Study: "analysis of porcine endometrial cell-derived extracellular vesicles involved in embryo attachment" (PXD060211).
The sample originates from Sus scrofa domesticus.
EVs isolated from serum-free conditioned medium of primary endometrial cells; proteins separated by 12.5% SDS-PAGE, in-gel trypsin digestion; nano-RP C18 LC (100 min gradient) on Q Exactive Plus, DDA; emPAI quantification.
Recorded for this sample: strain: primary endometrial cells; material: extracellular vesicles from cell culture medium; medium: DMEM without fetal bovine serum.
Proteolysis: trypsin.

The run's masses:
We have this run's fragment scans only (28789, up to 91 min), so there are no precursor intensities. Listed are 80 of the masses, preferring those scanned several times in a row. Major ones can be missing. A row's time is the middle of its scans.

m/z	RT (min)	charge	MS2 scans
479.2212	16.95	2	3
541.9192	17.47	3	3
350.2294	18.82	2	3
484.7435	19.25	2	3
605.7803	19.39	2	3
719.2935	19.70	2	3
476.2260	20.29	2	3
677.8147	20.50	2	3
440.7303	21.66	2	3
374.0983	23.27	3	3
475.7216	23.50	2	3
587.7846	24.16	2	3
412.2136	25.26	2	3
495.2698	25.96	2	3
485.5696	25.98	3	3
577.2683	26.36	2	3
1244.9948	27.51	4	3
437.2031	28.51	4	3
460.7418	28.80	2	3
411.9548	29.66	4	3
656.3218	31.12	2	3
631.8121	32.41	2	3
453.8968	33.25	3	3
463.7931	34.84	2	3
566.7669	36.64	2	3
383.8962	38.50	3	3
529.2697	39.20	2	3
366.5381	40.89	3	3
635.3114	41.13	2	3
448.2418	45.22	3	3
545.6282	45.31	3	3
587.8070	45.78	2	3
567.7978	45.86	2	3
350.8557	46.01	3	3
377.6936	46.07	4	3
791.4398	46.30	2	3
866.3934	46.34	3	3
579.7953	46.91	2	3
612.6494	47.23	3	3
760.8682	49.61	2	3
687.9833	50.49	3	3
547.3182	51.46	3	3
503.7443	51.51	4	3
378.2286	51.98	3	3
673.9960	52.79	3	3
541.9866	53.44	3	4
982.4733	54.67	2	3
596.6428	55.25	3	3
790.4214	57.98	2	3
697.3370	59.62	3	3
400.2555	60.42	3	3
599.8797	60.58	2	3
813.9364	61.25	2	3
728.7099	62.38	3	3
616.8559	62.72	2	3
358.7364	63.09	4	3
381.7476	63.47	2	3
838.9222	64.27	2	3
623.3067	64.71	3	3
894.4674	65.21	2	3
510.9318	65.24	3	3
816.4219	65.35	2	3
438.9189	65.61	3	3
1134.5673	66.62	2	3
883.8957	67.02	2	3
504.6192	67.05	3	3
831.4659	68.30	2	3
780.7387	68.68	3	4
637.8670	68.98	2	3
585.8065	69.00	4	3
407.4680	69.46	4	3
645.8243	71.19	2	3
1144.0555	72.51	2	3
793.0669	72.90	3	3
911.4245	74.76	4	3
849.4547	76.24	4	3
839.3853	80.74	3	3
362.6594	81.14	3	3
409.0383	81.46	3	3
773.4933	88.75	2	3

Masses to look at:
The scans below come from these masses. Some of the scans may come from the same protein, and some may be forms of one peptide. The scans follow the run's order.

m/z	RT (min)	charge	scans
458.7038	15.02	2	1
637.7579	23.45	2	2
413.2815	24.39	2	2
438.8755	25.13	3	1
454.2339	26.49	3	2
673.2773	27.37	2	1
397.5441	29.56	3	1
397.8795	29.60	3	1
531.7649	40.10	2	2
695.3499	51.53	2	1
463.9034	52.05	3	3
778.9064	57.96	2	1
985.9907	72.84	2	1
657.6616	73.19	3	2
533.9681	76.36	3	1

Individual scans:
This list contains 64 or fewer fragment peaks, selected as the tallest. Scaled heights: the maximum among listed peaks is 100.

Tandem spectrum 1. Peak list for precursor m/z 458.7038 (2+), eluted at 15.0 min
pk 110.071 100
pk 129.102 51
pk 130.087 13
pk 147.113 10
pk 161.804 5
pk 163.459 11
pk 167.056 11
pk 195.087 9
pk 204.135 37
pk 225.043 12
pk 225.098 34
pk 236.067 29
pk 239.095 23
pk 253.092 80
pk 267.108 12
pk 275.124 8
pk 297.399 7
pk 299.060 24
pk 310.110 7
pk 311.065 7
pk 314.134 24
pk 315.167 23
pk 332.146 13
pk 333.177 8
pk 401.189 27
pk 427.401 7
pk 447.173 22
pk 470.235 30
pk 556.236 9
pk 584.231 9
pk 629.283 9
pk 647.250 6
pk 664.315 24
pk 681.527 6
Candidate peptides:
* DHGHHEGK | 99%
Fragment annotation:
110.07,imm(H)
253.09,b2
129.10,y1-H2O
204.14,y2
225.10,a2
470.24,y4
401.19,y7(2+)
664.32,y6
315.17,y3-H2O
447.17,b4
332.15,internal HGH
130.09,y1-NH3
267.11,internal HE
147.11,y1
584.23,b5
195.09,internal HG
556.24,a5
333.18,y3
275.12,internal HH
310.11,b3

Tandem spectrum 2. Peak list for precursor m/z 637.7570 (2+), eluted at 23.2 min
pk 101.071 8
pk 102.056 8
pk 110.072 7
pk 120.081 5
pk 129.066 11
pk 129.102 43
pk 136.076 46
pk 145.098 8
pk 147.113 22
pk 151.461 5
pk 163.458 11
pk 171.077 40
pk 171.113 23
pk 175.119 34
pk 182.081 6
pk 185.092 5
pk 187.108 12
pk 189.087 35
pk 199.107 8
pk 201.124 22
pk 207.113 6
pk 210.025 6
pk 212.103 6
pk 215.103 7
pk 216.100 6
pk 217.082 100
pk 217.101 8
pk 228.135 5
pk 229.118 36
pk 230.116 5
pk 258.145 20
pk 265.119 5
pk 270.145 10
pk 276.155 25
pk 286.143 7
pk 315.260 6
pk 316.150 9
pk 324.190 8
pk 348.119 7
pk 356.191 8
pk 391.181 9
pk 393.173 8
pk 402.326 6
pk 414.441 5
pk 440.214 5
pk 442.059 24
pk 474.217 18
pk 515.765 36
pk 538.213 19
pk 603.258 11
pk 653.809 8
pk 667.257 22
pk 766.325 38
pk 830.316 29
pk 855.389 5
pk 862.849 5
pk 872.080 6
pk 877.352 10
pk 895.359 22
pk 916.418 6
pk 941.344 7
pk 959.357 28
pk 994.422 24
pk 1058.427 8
Candidate peptides:
* TDVEYEM(+15.99)DEK | 99%
Fragment annotation:
217.08,b2
136.08,imm(Y)
129.10,y1-H2O
766.33,y6-CH4SO
189.09,a2
830.32,y6
959.36,y7
276.16,y2
147.11,y1
667.26,y5
895.36,y7-CH4SO
258.15,y2-H2O
538.21,y4
474.22,y4-CH4SO
603.26,y5-CH4SO
316.15,b3
391.18,y3
1058.43,y8
102.06,imm(E)
941.34,y7-H2O

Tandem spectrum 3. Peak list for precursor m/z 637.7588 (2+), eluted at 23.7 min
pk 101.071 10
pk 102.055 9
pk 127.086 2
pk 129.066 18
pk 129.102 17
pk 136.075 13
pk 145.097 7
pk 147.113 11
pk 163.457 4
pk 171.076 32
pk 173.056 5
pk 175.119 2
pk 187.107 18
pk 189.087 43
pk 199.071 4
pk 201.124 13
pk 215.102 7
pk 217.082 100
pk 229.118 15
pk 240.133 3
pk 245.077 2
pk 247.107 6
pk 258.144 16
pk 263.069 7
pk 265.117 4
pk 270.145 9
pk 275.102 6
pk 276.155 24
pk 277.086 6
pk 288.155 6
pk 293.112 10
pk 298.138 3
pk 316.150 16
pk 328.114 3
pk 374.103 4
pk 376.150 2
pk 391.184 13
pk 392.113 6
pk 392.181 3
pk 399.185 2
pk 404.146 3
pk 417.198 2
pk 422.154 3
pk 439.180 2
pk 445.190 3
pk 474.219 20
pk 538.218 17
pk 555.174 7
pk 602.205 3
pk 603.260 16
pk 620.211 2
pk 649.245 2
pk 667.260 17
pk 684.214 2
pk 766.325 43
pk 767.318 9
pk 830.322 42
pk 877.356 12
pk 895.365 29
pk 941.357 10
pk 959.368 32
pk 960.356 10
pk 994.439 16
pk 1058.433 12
The same precursor as scan 2. Recurring here: scan 2's y1, y2, y3, y4, y5, y6, y7 and y8.
Candidate peptides:
* TDVEYEM(+15.99)DEK | 99%
Fragment annotation:
217.08,b2
766.33,y6-CH4SO
189.09,a2
830.32,y6
959.37,y7
895.37,y7-CH4SO
276.16,y2
474.22,y4-CH4SO
187.11,internal DV-CO
538.22,y4
667.26,y5
129.10,y1-H2O
258.14,y2-H2O
316.15,b3
994.44,y8-CH4SO
603.26,y5-CH4SO
229.12,internal VE
201.12,internal VE-CO
136.08,imm(Y)
391.18,y3
1058.43,y8
147.11,y1
293.11,internal EY
941.36,y7-H2O
102.06,imm(E)
263.07,internal M(+15.99)D
215.10,internal DV
555.17,internal YEM(+15.99)D
392.11,internal EM(+15.99)D
288.16,a3
275.10,internal EY-H2O
277.09,internal EM(+15.99)
199.07,b2-H2O
374.10,internal EM(+15.99)D-H2O
265.12,internal EY-CO
298.14,b3-H2O
404.15,internal EYE-H2O
445.19,b4
422.15,internal EYE
392.18,internal VEY
417.20,a4
649.25,y5-H2O
245.08,internal DE

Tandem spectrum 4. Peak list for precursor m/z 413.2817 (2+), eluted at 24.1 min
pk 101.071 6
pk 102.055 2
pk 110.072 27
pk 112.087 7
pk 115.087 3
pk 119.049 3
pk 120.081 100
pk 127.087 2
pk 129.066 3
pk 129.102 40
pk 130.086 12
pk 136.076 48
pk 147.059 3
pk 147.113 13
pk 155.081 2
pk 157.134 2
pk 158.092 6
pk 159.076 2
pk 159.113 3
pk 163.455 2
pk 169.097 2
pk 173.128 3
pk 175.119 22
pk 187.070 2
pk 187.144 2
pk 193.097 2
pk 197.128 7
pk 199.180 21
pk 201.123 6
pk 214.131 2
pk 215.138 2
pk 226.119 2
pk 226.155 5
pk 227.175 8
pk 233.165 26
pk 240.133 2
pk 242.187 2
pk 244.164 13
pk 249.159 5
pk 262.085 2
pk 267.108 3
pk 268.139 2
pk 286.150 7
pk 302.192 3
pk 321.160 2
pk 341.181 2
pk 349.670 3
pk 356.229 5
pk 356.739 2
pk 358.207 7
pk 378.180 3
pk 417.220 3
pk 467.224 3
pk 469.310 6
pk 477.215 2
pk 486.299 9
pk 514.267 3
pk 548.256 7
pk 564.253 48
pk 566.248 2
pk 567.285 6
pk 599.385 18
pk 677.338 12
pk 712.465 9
Candidate peptides:
* ILIKNPK | 99%
Fragment annotation:
129.10,y1-H2O
199.18,a2
599.39,y5
244.16,y2
147.11,y1
130.09,y1-NH3
486.30,y4
712.47,y6
227.18,b2
358.21,y3
226.16,y2-H2O
356.74,y6(2+)
341.18,y3-NH3

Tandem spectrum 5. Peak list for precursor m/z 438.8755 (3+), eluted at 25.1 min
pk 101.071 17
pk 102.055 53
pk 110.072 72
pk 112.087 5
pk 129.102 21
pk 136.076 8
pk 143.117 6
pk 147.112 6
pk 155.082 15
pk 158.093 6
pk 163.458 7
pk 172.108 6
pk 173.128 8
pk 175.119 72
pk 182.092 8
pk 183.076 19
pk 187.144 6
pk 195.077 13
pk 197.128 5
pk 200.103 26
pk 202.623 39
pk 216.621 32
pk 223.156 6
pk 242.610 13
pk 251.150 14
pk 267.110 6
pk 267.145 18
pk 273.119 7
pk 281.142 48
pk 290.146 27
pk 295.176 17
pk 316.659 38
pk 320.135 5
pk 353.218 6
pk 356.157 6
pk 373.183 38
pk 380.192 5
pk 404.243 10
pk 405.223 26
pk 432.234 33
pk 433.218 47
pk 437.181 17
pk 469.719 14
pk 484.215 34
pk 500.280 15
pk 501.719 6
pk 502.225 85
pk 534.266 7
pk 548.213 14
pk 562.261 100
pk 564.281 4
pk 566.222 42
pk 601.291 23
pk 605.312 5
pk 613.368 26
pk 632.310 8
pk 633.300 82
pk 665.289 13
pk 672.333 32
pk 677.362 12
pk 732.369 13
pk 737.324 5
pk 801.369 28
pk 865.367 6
Candidate peptides:
* QALHEAVEM(+15.99)DR | 99%
Fragment annotation:
562.26,b5-NH3
502.23,y4-CH4SO
633.30,b6-NH3
175.12,y1
110.07,imm(H)
102.06,imm(E)
281.14,b5-H2O(2+)
433.22,b4-NH3
566.22,y4
373.18,y3-CH4SO
316.66,b6-H2O(2+)
432.23,b4-H2O
216.62,b4-H2O(2+)
672.33,y6-CH4SO
801.37,y7-CH4SO
290.15,y2
200.10,b2
601.29,y5-CH4SO
183.08,b2-NH3
101.07,a1
295.18,b3-H2O
437.18,y3
469.72,y8-CH4SO(2+)
548.21,y4-H2O
251.15,internal LH
665.29,y5
732.37,b7-NH3
182.09,b2-H2O
632.31,b6-H2O
273.12,y2-NH3
865.37,y7
172.11,a2
223.16,internal LH-CO
158.09,y1-NH3
267.11,internal HE
501.72,y8(2+)
112.09,imm(R-NH3)
380.19,internal LHE

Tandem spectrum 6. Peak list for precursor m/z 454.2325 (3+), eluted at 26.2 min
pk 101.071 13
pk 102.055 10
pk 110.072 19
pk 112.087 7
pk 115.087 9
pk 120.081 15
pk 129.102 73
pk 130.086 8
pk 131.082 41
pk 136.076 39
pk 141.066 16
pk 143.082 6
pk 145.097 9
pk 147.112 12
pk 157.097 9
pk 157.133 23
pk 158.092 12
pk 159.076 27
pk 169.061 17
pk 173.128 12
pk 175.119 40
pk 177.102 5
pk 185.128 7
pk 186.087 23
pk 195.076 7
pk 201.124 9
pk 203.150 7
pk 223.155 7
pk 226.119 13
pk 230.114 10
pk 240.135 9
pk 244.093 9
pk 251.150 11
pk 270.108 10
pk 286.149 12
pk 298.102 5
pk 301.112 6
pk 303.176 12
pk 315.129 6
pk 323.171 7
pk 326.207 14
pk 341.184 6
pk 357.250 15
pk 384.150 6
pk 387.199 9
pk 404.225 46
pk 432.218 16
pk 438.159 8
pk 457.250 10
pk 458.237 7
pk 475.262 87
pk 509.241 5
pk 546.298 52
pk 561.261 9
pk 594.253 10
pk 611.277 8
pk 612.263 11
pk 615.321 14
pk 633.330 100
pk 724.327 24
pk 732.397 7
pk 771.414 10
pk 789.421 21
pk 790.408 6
Candidate peptides:
* ANEGTVGVSAATQR | 99%
Fragment annotation:
633.33,y6
475.26,y4
129.10,internal VG-CO
546.30,y5
404.23,y3
131.08,internal GT-CO
175.12,y1
159.08,internal GT
186.09,b2
789.42,y8
169.06,b2-NH3
141.07,internal GT-H2O
615.32,y6-H2O
101.07,imm(Q)
173.13,internal TV-CO
158.09,a2
286.15,y2-NH3
303.18,y2
612.26,b7-NH3
457.25,y4-H2O
230.11,internal TQ
102.06,imm(E)
771.41,y8-H2O
157.10,internal VG
244.09,internal NE
387.20,y3-NH3
115.09,internal AA-CO
201.12,internal TV
611.28,b7-H2O
732.40,y7
112.09,imm(R-NH3)
458.24,y4-NH3
301.11,internal NEG
315.13,b3
143.08,internal AA
298.10,b3-NH3

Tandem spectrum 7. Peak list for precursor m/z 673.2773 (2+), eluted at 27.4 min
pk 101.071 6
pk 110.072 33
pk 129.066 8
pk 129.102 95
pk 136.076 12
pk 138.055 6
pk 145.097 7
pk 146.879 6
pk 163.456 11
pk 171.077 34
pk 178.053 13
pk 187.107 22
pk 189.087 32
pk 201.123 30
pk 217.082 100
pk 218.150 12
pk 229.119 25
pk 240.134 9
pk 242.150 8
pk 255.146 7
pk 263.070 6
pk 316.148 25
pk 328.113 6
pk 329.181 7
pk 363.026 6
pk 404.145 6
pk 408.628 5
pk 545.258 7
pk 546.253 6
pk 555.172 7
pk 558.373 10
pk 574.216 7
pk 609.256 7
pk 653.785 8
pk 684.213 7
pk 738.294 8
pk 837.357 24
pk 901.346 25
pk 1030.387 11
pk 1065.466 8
Compared with scan 3, this peptide measures about 71.04 Da heavier. The peaks in common include that scan's b2 and b3. Shifted by that mass: that scan's y1 to 218.15 (y2 here), y4 to 609.26 (y5 here), y5 to 738.29 (y6 here), y6 to 901.35 (y7 here), y7 to 1030.39 (y8 here).
Candidate peptides:
* TDVEYEM(+15.99)DEKA | 99%
Fragment annotation:
217.08,b2
189.09,a2
201.12,y2-NH3
229.12,internal VE
316.15,b3
901.35,y7
837.36,y7-CH4SO
218.15,y2
136.08,imm(Y)
1030.39,y8
738.29,y6
1065.47,y9-CH4SO
609.26,y5
329.18,y3-H2O
555.17,internal YEM(+15.99)D
263.07,internal M(+15.99)D

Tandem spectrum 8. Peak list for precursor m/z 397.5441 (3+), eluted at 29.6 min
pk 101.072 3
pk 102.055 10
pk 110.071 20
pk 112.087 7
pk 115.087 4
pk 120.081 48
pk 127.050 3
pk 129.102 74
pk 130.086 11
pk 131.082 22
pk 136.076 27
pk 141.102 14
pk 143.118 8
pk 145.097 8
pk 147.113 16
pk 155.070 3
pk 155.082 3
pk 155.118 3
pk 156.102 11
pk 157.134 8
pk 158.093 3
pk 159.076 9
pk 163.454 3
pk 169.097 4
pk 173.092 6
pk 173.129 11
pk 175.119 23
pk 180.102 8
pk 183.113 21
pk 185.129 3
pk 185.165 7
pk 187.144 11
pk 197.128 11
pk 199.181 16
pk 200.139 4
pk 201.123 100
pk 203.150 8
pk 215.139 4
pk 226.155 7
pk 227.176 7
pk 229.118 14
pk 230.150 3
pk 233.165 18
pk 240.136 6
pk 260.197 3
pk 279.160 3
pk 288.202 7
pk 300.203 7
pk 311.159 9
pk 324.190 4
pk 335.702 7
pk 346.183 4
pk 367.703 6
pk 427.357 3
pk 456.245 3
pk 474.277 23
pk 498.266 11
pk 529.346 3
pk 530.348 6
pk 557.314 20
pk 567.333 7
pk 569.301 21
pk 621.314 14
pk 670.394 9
Candidate peptides:
* DIEVIM(+15.99)GGGRK | 99%
Fragment annotation:
201.12,a2
129.10,y1-H2O
474.28,y5
557.31,y6-CH4SO
147.11,y1
229.12,b2
621.31,y6
130.09,y1-NH3
102.06,imm(E)
311.16,y6(2+)
112.09,imm(R-NH3)
335.70,y7-CH4SO(2+)
367.70,y7(2+)
279.16,y6-CH4SO(2+)

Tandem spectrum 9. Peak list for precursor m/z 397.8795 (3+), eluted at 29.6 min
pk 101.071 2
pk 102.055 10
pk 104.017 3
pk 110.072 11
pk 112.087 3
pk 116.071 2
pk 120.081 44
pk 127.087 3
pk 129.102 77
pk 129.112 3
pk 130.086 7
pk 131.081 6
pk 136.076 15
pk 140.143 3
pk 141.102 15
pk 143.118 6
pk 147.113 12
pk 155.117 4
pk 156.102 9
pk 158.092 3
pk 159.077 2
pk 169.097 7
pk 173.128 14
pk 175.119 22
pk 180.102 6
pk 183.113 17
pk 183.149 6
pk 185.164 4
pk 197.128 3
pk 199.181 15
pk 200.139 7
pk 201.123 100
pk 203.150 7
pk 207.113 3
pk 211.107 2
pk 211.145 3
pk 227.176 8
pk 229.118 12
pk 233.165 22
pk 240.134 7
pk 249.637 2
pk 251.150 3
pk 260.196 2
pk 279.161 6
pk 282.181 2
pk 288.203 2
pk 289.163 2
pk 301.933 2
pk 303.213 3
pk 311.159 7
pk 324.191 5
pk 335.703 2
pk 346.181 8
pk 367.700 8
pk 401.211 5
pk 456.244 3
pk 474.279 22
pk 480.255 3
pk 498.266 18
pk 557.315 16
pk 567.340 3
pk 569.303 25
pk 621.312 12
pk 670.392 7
Candidate peptides:
* DIEVIM(+15.99)GGGRK picked at isotope +1 | 99%
Fragment annotation:
201.12,a2
129.10,y1-H2O
474.28,y5
557.32,y6-CH4SO
229.12,b2
147.11,y1
621.31,y6
102.06,imm(E)
367.70,y7(2+)
311.16,y6(2+)
130.09,y1-NH3
279.16,y6-CH4SO(2+)
303.21,y2
112.09,imm(R-NH3)
129.11,imm(R)
211.11,b2-H2O
335.70,y7-CH4SO(2+)

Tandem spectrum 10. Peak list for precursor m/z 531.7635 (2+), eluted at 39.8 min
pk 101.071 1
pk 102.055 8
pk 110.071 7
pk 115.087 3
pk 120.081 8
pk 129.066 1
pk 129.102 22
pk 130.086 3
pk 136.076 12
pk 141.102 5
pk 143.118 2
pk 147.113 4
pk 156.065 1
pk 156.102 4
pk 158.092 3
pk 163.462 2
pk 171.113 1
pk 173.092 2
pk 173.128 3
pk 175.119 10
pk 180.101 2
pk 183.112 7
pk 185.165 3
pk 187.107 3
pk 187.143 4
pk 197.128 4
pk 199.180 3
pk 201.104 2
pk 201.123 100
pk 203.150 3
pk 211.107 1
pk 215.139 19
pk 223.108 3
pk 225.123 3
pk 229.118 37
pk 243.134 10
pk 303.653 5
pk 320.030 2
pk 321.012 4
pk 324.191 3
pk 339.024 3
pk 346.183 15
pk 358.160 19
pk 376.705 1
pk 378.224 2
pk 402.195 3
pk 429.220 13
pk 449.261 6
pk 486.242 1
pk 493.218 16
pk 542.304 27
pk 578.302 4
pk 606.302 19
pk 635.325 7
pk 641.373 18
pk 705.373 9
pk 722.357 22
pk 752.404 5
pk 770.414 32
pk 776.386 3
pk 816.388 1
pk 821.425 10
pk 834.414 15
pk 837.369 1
Against scan 8, the neutral mass is about 128.10 Da lighter. Recurring here: that scan's b2. Shifted by that mass, divided by the ion's charge: scan 8's y5 to 346.18 (y4 here), y6 to 493.22 (y5 here), y7(2+) to 303.65 (y6(2+) here).
Candidate peptides:
* DIEVIM(+15.99)GGGR | 90%
Fragment annotation:
201.12,a2
229.12,b2
770.41,y8-CH4SO
542.30,y6-CH4SO
358.16,b3
215.14,internal IE-CO
606.30,y6
641.37,y7-CH4SO
493.22,y5
346.18,y4
834.41,y8
429.22,y5-CH4SO
175.12,y1
243.13,internal IE
705.37,y7
102.06,imm(E)
303.65,y6(2+)
225.12,internal IE-H2O
158.09,y1-NH3
211.11,b2-H2O

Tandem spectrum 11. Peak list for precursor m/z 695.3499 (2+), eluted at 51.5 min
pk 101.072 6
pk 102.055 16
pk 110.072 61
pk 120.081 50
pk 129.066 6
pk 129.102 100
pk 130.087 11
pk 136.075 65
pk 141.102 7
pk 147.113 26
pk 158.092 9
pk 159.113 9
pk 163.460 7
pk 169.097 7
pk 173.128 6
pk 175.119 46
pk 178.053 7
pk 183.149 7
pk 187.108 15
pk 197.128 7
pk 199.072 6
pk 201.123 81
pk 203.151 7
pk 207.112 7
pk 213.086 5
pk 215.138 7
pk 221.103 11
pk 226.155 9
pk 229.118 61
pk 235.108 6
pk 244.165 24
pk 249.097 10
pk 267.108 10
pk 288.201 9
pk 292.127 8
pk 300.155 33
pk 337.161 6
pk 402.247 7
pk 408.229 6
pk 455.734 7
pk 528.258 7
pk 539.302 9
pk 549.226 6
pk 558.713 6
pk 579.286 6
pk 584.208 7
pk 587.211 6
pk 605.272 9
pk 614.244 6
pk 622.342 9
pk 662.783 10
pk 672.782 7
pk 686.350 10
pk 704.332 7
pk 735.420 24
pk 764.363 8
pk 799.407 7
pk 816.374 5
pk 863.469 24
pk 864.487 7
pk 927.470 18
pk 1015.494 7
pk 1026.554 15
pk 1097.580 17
Candidate peptides:
* DIAYQLM(+15.99)HNIR | 99%
Fragment annotation:
201.12,a2
136.08,imm(Y)
229.12,b2
110.07,imm(H)
175.12,y1
300.16,b3
735.42,y6-CH4SO
927.47,y7
1097.58,y9-CH4SO
686.35,y5
622.34,y5-CH4SO
158.09,y1-NH3
288.20,y2
539.30,y4
292.13,internal YQ
455.73,y7-NH3(2+)
402.25,y3
207.11,internal AY-CO
235.11,internal AY
101.07,imm(Q)

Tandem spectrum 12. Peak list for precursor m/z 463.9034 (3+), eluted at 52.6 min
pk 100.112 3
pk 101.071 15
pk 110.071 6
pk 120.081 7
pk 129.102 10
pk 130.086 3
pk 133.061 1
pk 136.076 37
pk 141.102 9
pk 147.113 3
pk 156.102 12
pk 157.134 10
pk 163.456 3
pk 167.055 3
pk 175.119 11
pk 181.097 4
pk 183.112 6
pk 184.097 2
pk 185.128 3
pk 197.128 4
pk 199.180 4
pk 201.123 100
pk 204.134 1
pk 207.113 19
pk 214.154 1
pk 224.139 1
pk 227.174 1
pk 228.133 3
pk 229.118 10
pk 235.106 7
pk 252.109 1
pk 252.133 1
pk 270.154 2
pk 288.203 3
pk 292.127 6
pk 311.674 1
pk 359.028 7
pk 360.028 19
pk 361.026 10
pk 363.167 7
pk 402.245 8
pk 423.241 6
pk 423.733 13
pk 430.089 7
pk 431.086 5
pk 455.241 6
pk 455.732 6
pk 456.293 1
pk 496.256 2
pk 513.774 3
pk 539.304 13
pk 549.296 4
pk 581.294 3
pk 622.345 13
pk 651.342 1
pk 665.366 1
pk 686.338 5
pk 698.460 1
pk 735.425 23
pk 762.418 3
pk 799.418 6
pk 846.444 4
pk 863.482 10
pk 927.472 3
The same neutral mass as scan 11, at another charge. Recurring here: that scan's b2, y1, y2, y3, y4, y5 and y7.
Candidate peptides:
* DIAYQLM(+15.99)HNIR | 99%
Fragment annotation:
201.12,a2
136.08,imm(Y)
735.43,y6-CH4SO
207.11,internal AY-CO
101.07,imm(Q)
539.30,y4
175.12,y1
157.13,internal IA-CO
229.12,b2
863.48,y7-CH4SO
402.25,y3
235.11,internal AY
363.17,internal AYQ
799.42,y6
455.73,y7-NH3(2+)
110.07,imm(H)
292.13,internal YQ
686.34,y5
549.30,y9-CH4SO(2+)
927.47,y7
581.29,y9(2+)
228.13,internal NI
288.20,y2
185.13,internal IA
270.15,y4(2+)
252.11,internal HN

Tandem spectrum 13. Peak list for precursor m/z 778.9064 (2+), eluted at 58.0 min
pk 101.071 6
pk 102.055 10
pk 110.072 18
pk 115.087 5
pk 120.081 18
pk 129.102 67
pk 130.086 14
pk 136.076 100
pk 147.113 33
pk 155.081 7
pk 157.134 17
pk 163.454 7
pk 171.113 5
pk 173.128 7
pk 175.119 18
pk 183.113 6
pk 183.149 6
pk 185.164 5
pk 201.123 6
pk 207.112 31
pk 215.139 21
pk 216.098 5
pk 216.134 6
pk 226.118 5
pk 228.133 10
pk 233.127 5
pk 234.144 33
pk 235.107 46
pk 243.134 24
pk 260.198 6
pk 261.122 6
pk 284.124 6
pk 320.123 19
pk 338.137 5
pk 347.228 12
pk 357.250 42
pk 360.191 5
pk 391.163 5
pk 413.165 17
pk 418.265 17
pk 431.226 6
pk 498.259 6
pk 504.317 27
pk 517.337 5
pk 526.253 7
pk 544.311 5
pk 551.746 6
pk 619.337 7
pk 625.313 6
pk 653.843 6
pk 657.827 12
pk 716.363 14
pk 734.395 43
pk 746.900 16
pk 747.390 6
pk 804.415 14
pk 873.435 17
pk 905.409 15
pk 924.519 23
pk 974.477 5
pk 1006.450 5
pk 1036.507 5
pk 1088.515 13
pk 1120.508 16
Candidate peptides:
* LEM(+15.99)DKFPYVALSK | 99%
Fragment annotation:
136.08,imm(Y)
129.10,y1-H2O
234.14,y2
147.11,y1
243.13,b2
924.52,y8
215.14,a2
120.08,imm(F)
418.27,y4
746.90,precursor-CH4SO(2+)
130.09,y1-NH3
716.36,b6-CH4SO
347.23,y3
102.06,imm(E)
216.13,y2-H2O
431.23,internal PYVA
360.19,internal PYV
391.16,internal M(+15.99)DK
544.31,internal PYVAL
517.34,y5

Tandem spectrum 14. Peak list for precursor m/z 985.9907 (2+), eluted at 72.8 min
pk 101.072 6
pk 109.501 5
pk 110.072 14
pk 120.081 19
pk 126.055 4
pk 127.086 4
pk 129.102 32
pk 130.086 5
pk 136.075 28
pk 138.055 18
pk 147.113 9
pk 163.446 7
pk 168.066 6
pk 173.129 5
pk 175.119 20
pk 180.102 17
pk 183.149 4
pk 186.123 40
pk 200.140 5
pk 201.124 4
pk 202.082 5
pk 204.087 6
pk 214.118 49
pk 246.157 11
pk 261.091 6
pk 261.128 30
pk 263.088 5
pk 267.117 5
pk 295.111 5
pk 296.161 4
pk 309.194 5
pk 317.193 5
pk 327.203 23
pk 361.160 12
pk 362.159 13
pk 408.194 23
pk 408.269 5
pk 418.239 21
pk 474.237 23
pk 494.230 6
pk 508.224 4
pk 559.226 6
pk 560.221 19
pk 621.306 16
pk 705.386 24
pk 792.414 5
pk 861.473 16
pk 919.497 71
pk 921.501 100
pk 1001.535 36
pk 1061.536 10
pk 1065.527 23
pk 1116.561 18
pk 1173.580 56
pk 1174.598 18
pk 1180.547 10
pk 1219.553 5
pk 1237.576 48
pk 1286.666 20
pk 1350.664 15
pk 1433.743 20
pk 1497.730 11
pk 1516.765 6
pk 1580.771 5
Candidate peptides:
* NVIM(+15.99)FLGDGM(+15.99)GVSTVTAAR | 99%
Fragment annotation:
1173.58,y13-CH4SO
214.12,b2
1237.58,y13
186.12,a2
1001.54,y11-CH4SO
705.39,y7
474.24,b4
1065.53,y11
408.19,internal IM(+15.99)F
327.20,b3
418.24,y4
175.12,y1
1286.67,y14-CH4SO
1433.74,y15-CH4SO
120.08,imm(F)
1116.56,y12-CH4SO
861.47,y9
621.31,b5
1350.66,y14
1497.73,y15
246.16,y2
1180.55,y12
1580.77,y16-CH4SO
317.19,y3
309.19,b3-H2O
1219.55,y13-H2O

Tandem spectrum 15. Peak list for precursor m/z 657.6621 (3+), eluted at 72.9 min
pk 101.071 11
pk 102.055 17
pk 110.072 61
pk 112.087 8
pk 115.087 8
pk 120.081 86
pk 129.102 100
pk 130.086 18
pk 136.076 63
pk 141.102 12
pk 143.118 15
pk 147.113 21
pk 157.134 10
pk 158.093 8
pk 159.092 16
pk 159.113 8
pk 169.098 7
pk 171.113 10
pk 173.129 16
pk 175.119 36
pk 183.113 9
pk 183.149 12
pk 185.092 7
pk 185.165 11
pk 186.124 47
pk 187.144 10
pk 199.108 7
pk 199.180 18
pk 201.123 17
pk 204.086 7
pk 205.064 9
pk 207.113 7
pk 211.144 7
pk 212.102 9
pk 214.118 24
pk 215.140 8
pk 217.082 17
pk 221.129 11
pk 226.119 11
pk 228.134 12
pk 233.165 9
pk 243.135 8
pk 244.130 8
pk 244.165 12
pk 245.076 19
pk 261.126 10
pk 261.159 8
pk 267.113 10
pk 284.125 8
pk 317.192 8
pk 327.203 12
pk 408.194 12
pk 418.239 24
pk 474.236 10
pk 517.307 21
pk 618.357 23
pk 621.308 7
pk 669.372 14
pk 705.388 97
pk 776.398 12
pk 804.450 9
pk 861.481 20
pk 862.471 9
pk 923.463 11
Same neutral mass as scan 14, in a different charge state and at about the same time. The peaks in common include scan 14's b3, b4, b5, y1, y3, y4, y7 and y9.
Candidate peptides:
* NVIM(+15.99)FLGDGM(+15.99)GVSTVTAAR | 99%
Fragment annotation:
705.39,y7
120.08,imm(F)
186.12,a2
175.12,y1
418.24,y4
214.12,b2
618.36,y6
517.31,y5
861.48,y9
327.20,b3
408.19,internal IM(+15.99)F
226.12,internal GVS-H2O
474.24,b4
804.45,y8
112.09,imm(R-NH3)
244.13,internal GVS
158.09,y1-NH3
317.19,y3
621.31,b5

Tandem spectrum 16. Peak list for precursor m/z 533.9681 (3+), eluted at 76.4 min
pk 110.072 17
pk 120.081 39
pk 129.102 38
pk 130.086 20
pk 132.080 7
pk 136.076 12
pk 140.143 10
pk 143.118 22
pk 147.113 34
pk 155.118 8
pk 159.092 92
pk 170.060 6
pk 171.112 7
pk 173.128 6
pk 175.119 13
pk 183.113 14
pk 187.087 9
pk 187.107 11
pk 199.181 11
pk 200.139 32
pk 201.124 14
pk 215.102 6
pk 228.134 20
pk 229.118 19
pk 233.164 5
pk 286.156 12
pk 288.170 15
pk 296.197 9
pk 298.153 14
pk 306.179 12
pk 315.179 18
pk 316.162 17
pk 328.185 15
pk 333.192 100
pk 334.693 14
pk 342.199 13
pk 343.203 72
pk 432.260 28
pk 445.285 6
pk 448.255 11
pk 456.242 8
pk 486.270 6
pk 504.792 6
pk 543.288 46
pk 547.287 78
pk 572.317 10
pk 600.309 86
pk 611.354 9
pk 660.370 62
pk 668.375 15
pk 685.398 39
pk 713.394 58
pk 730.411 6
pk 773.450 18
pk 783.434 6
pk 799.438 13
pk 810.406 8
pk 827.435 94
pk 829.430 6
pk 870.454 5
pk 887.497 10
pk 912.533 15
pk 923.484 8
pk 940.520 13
Candidate peptides:
* GTRLDGLNLIDVWK | 99%
Fragment annotation:
333.19,y2
827.44,b8
159.09,imm(W)
600.31,b6
547.29,y4
660.37,y5
713.39,b7
543.29,b5
685.40,a7
129.10,y1-H2O
147.11,y1
200.14,internal LN-CO
432.26,y3
143.12,internal GL-CO
130.09,y1-NH3
228.13,internal LN
229.12,internal LD
773.45,y6
315.18,b3
316.16,y2-NH3
328.19,internal IDV
201.12,internal LD-CO
298.15,b3-NH3
799.44,a8
940.52,b9
342.20,internal LID
286.16,internal VW
187.11,internal DV-CO
887.50,y7
572.32,a6
810.41,b8-NH3
456.24,internal NLID
171.11,internal GL
486.27,internal TRLD
215.10,internal DV

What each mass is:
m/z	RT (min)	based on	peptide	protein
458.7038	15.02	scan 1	DHGHHEGK	ALPL
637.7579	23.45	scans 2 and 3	TDVEYEM(+15.99)DEK	ALPL
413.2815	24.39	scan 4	ILIKNPK	ALPL
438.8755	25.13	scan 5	QALHEAVEM(+15.99)DR	ALPL
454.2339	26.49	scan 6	ANEGTVGVSAATQR	ALPL
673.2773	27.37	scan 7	TDVEYEM(+15.99)DEKA	ALPL
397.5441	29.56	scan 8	DIEVIM(+15.99)GGGRK	ALPL
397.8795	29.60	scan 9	DIEVIM(+15.99)GGGRK picked at isotope +1	ALPL
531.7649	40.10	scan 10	DIEVIM(+15.99)GGGR	ALPL
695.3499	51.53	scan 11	DIAYQLM(+15.99)HNIR	ALPL
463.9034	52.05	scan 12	DIAYQLM(+15.99)HNIR	ALPL
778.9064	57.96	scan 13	LEM(+15.99)DKFPYVALSK	ALPL
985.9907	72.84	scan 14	NVIM(+15.99)FLGDGM(+15.99)GVSTVTAAR	ALPL
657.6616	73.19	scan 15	NVIM(+15.99)FLGDGM(+15.99)GVSTVTAAR	ALPL
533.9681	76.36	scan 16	GTRLDGLNLIDVWK	ALPL

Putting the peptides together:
- Scans 1, 2, 3, 4, 5, 6, 7, 8, 9, 10, 11, 12, 13, 14, 15 and 16: 12 peptides of Alkaline phosphatase (ALPL, A0A8D1WF37). These scans cover residues 364-382, 398-410, 434-447, 514-535, 543-553, 555-568, 630-636, 648-655 and 658-668 of its 835 residues.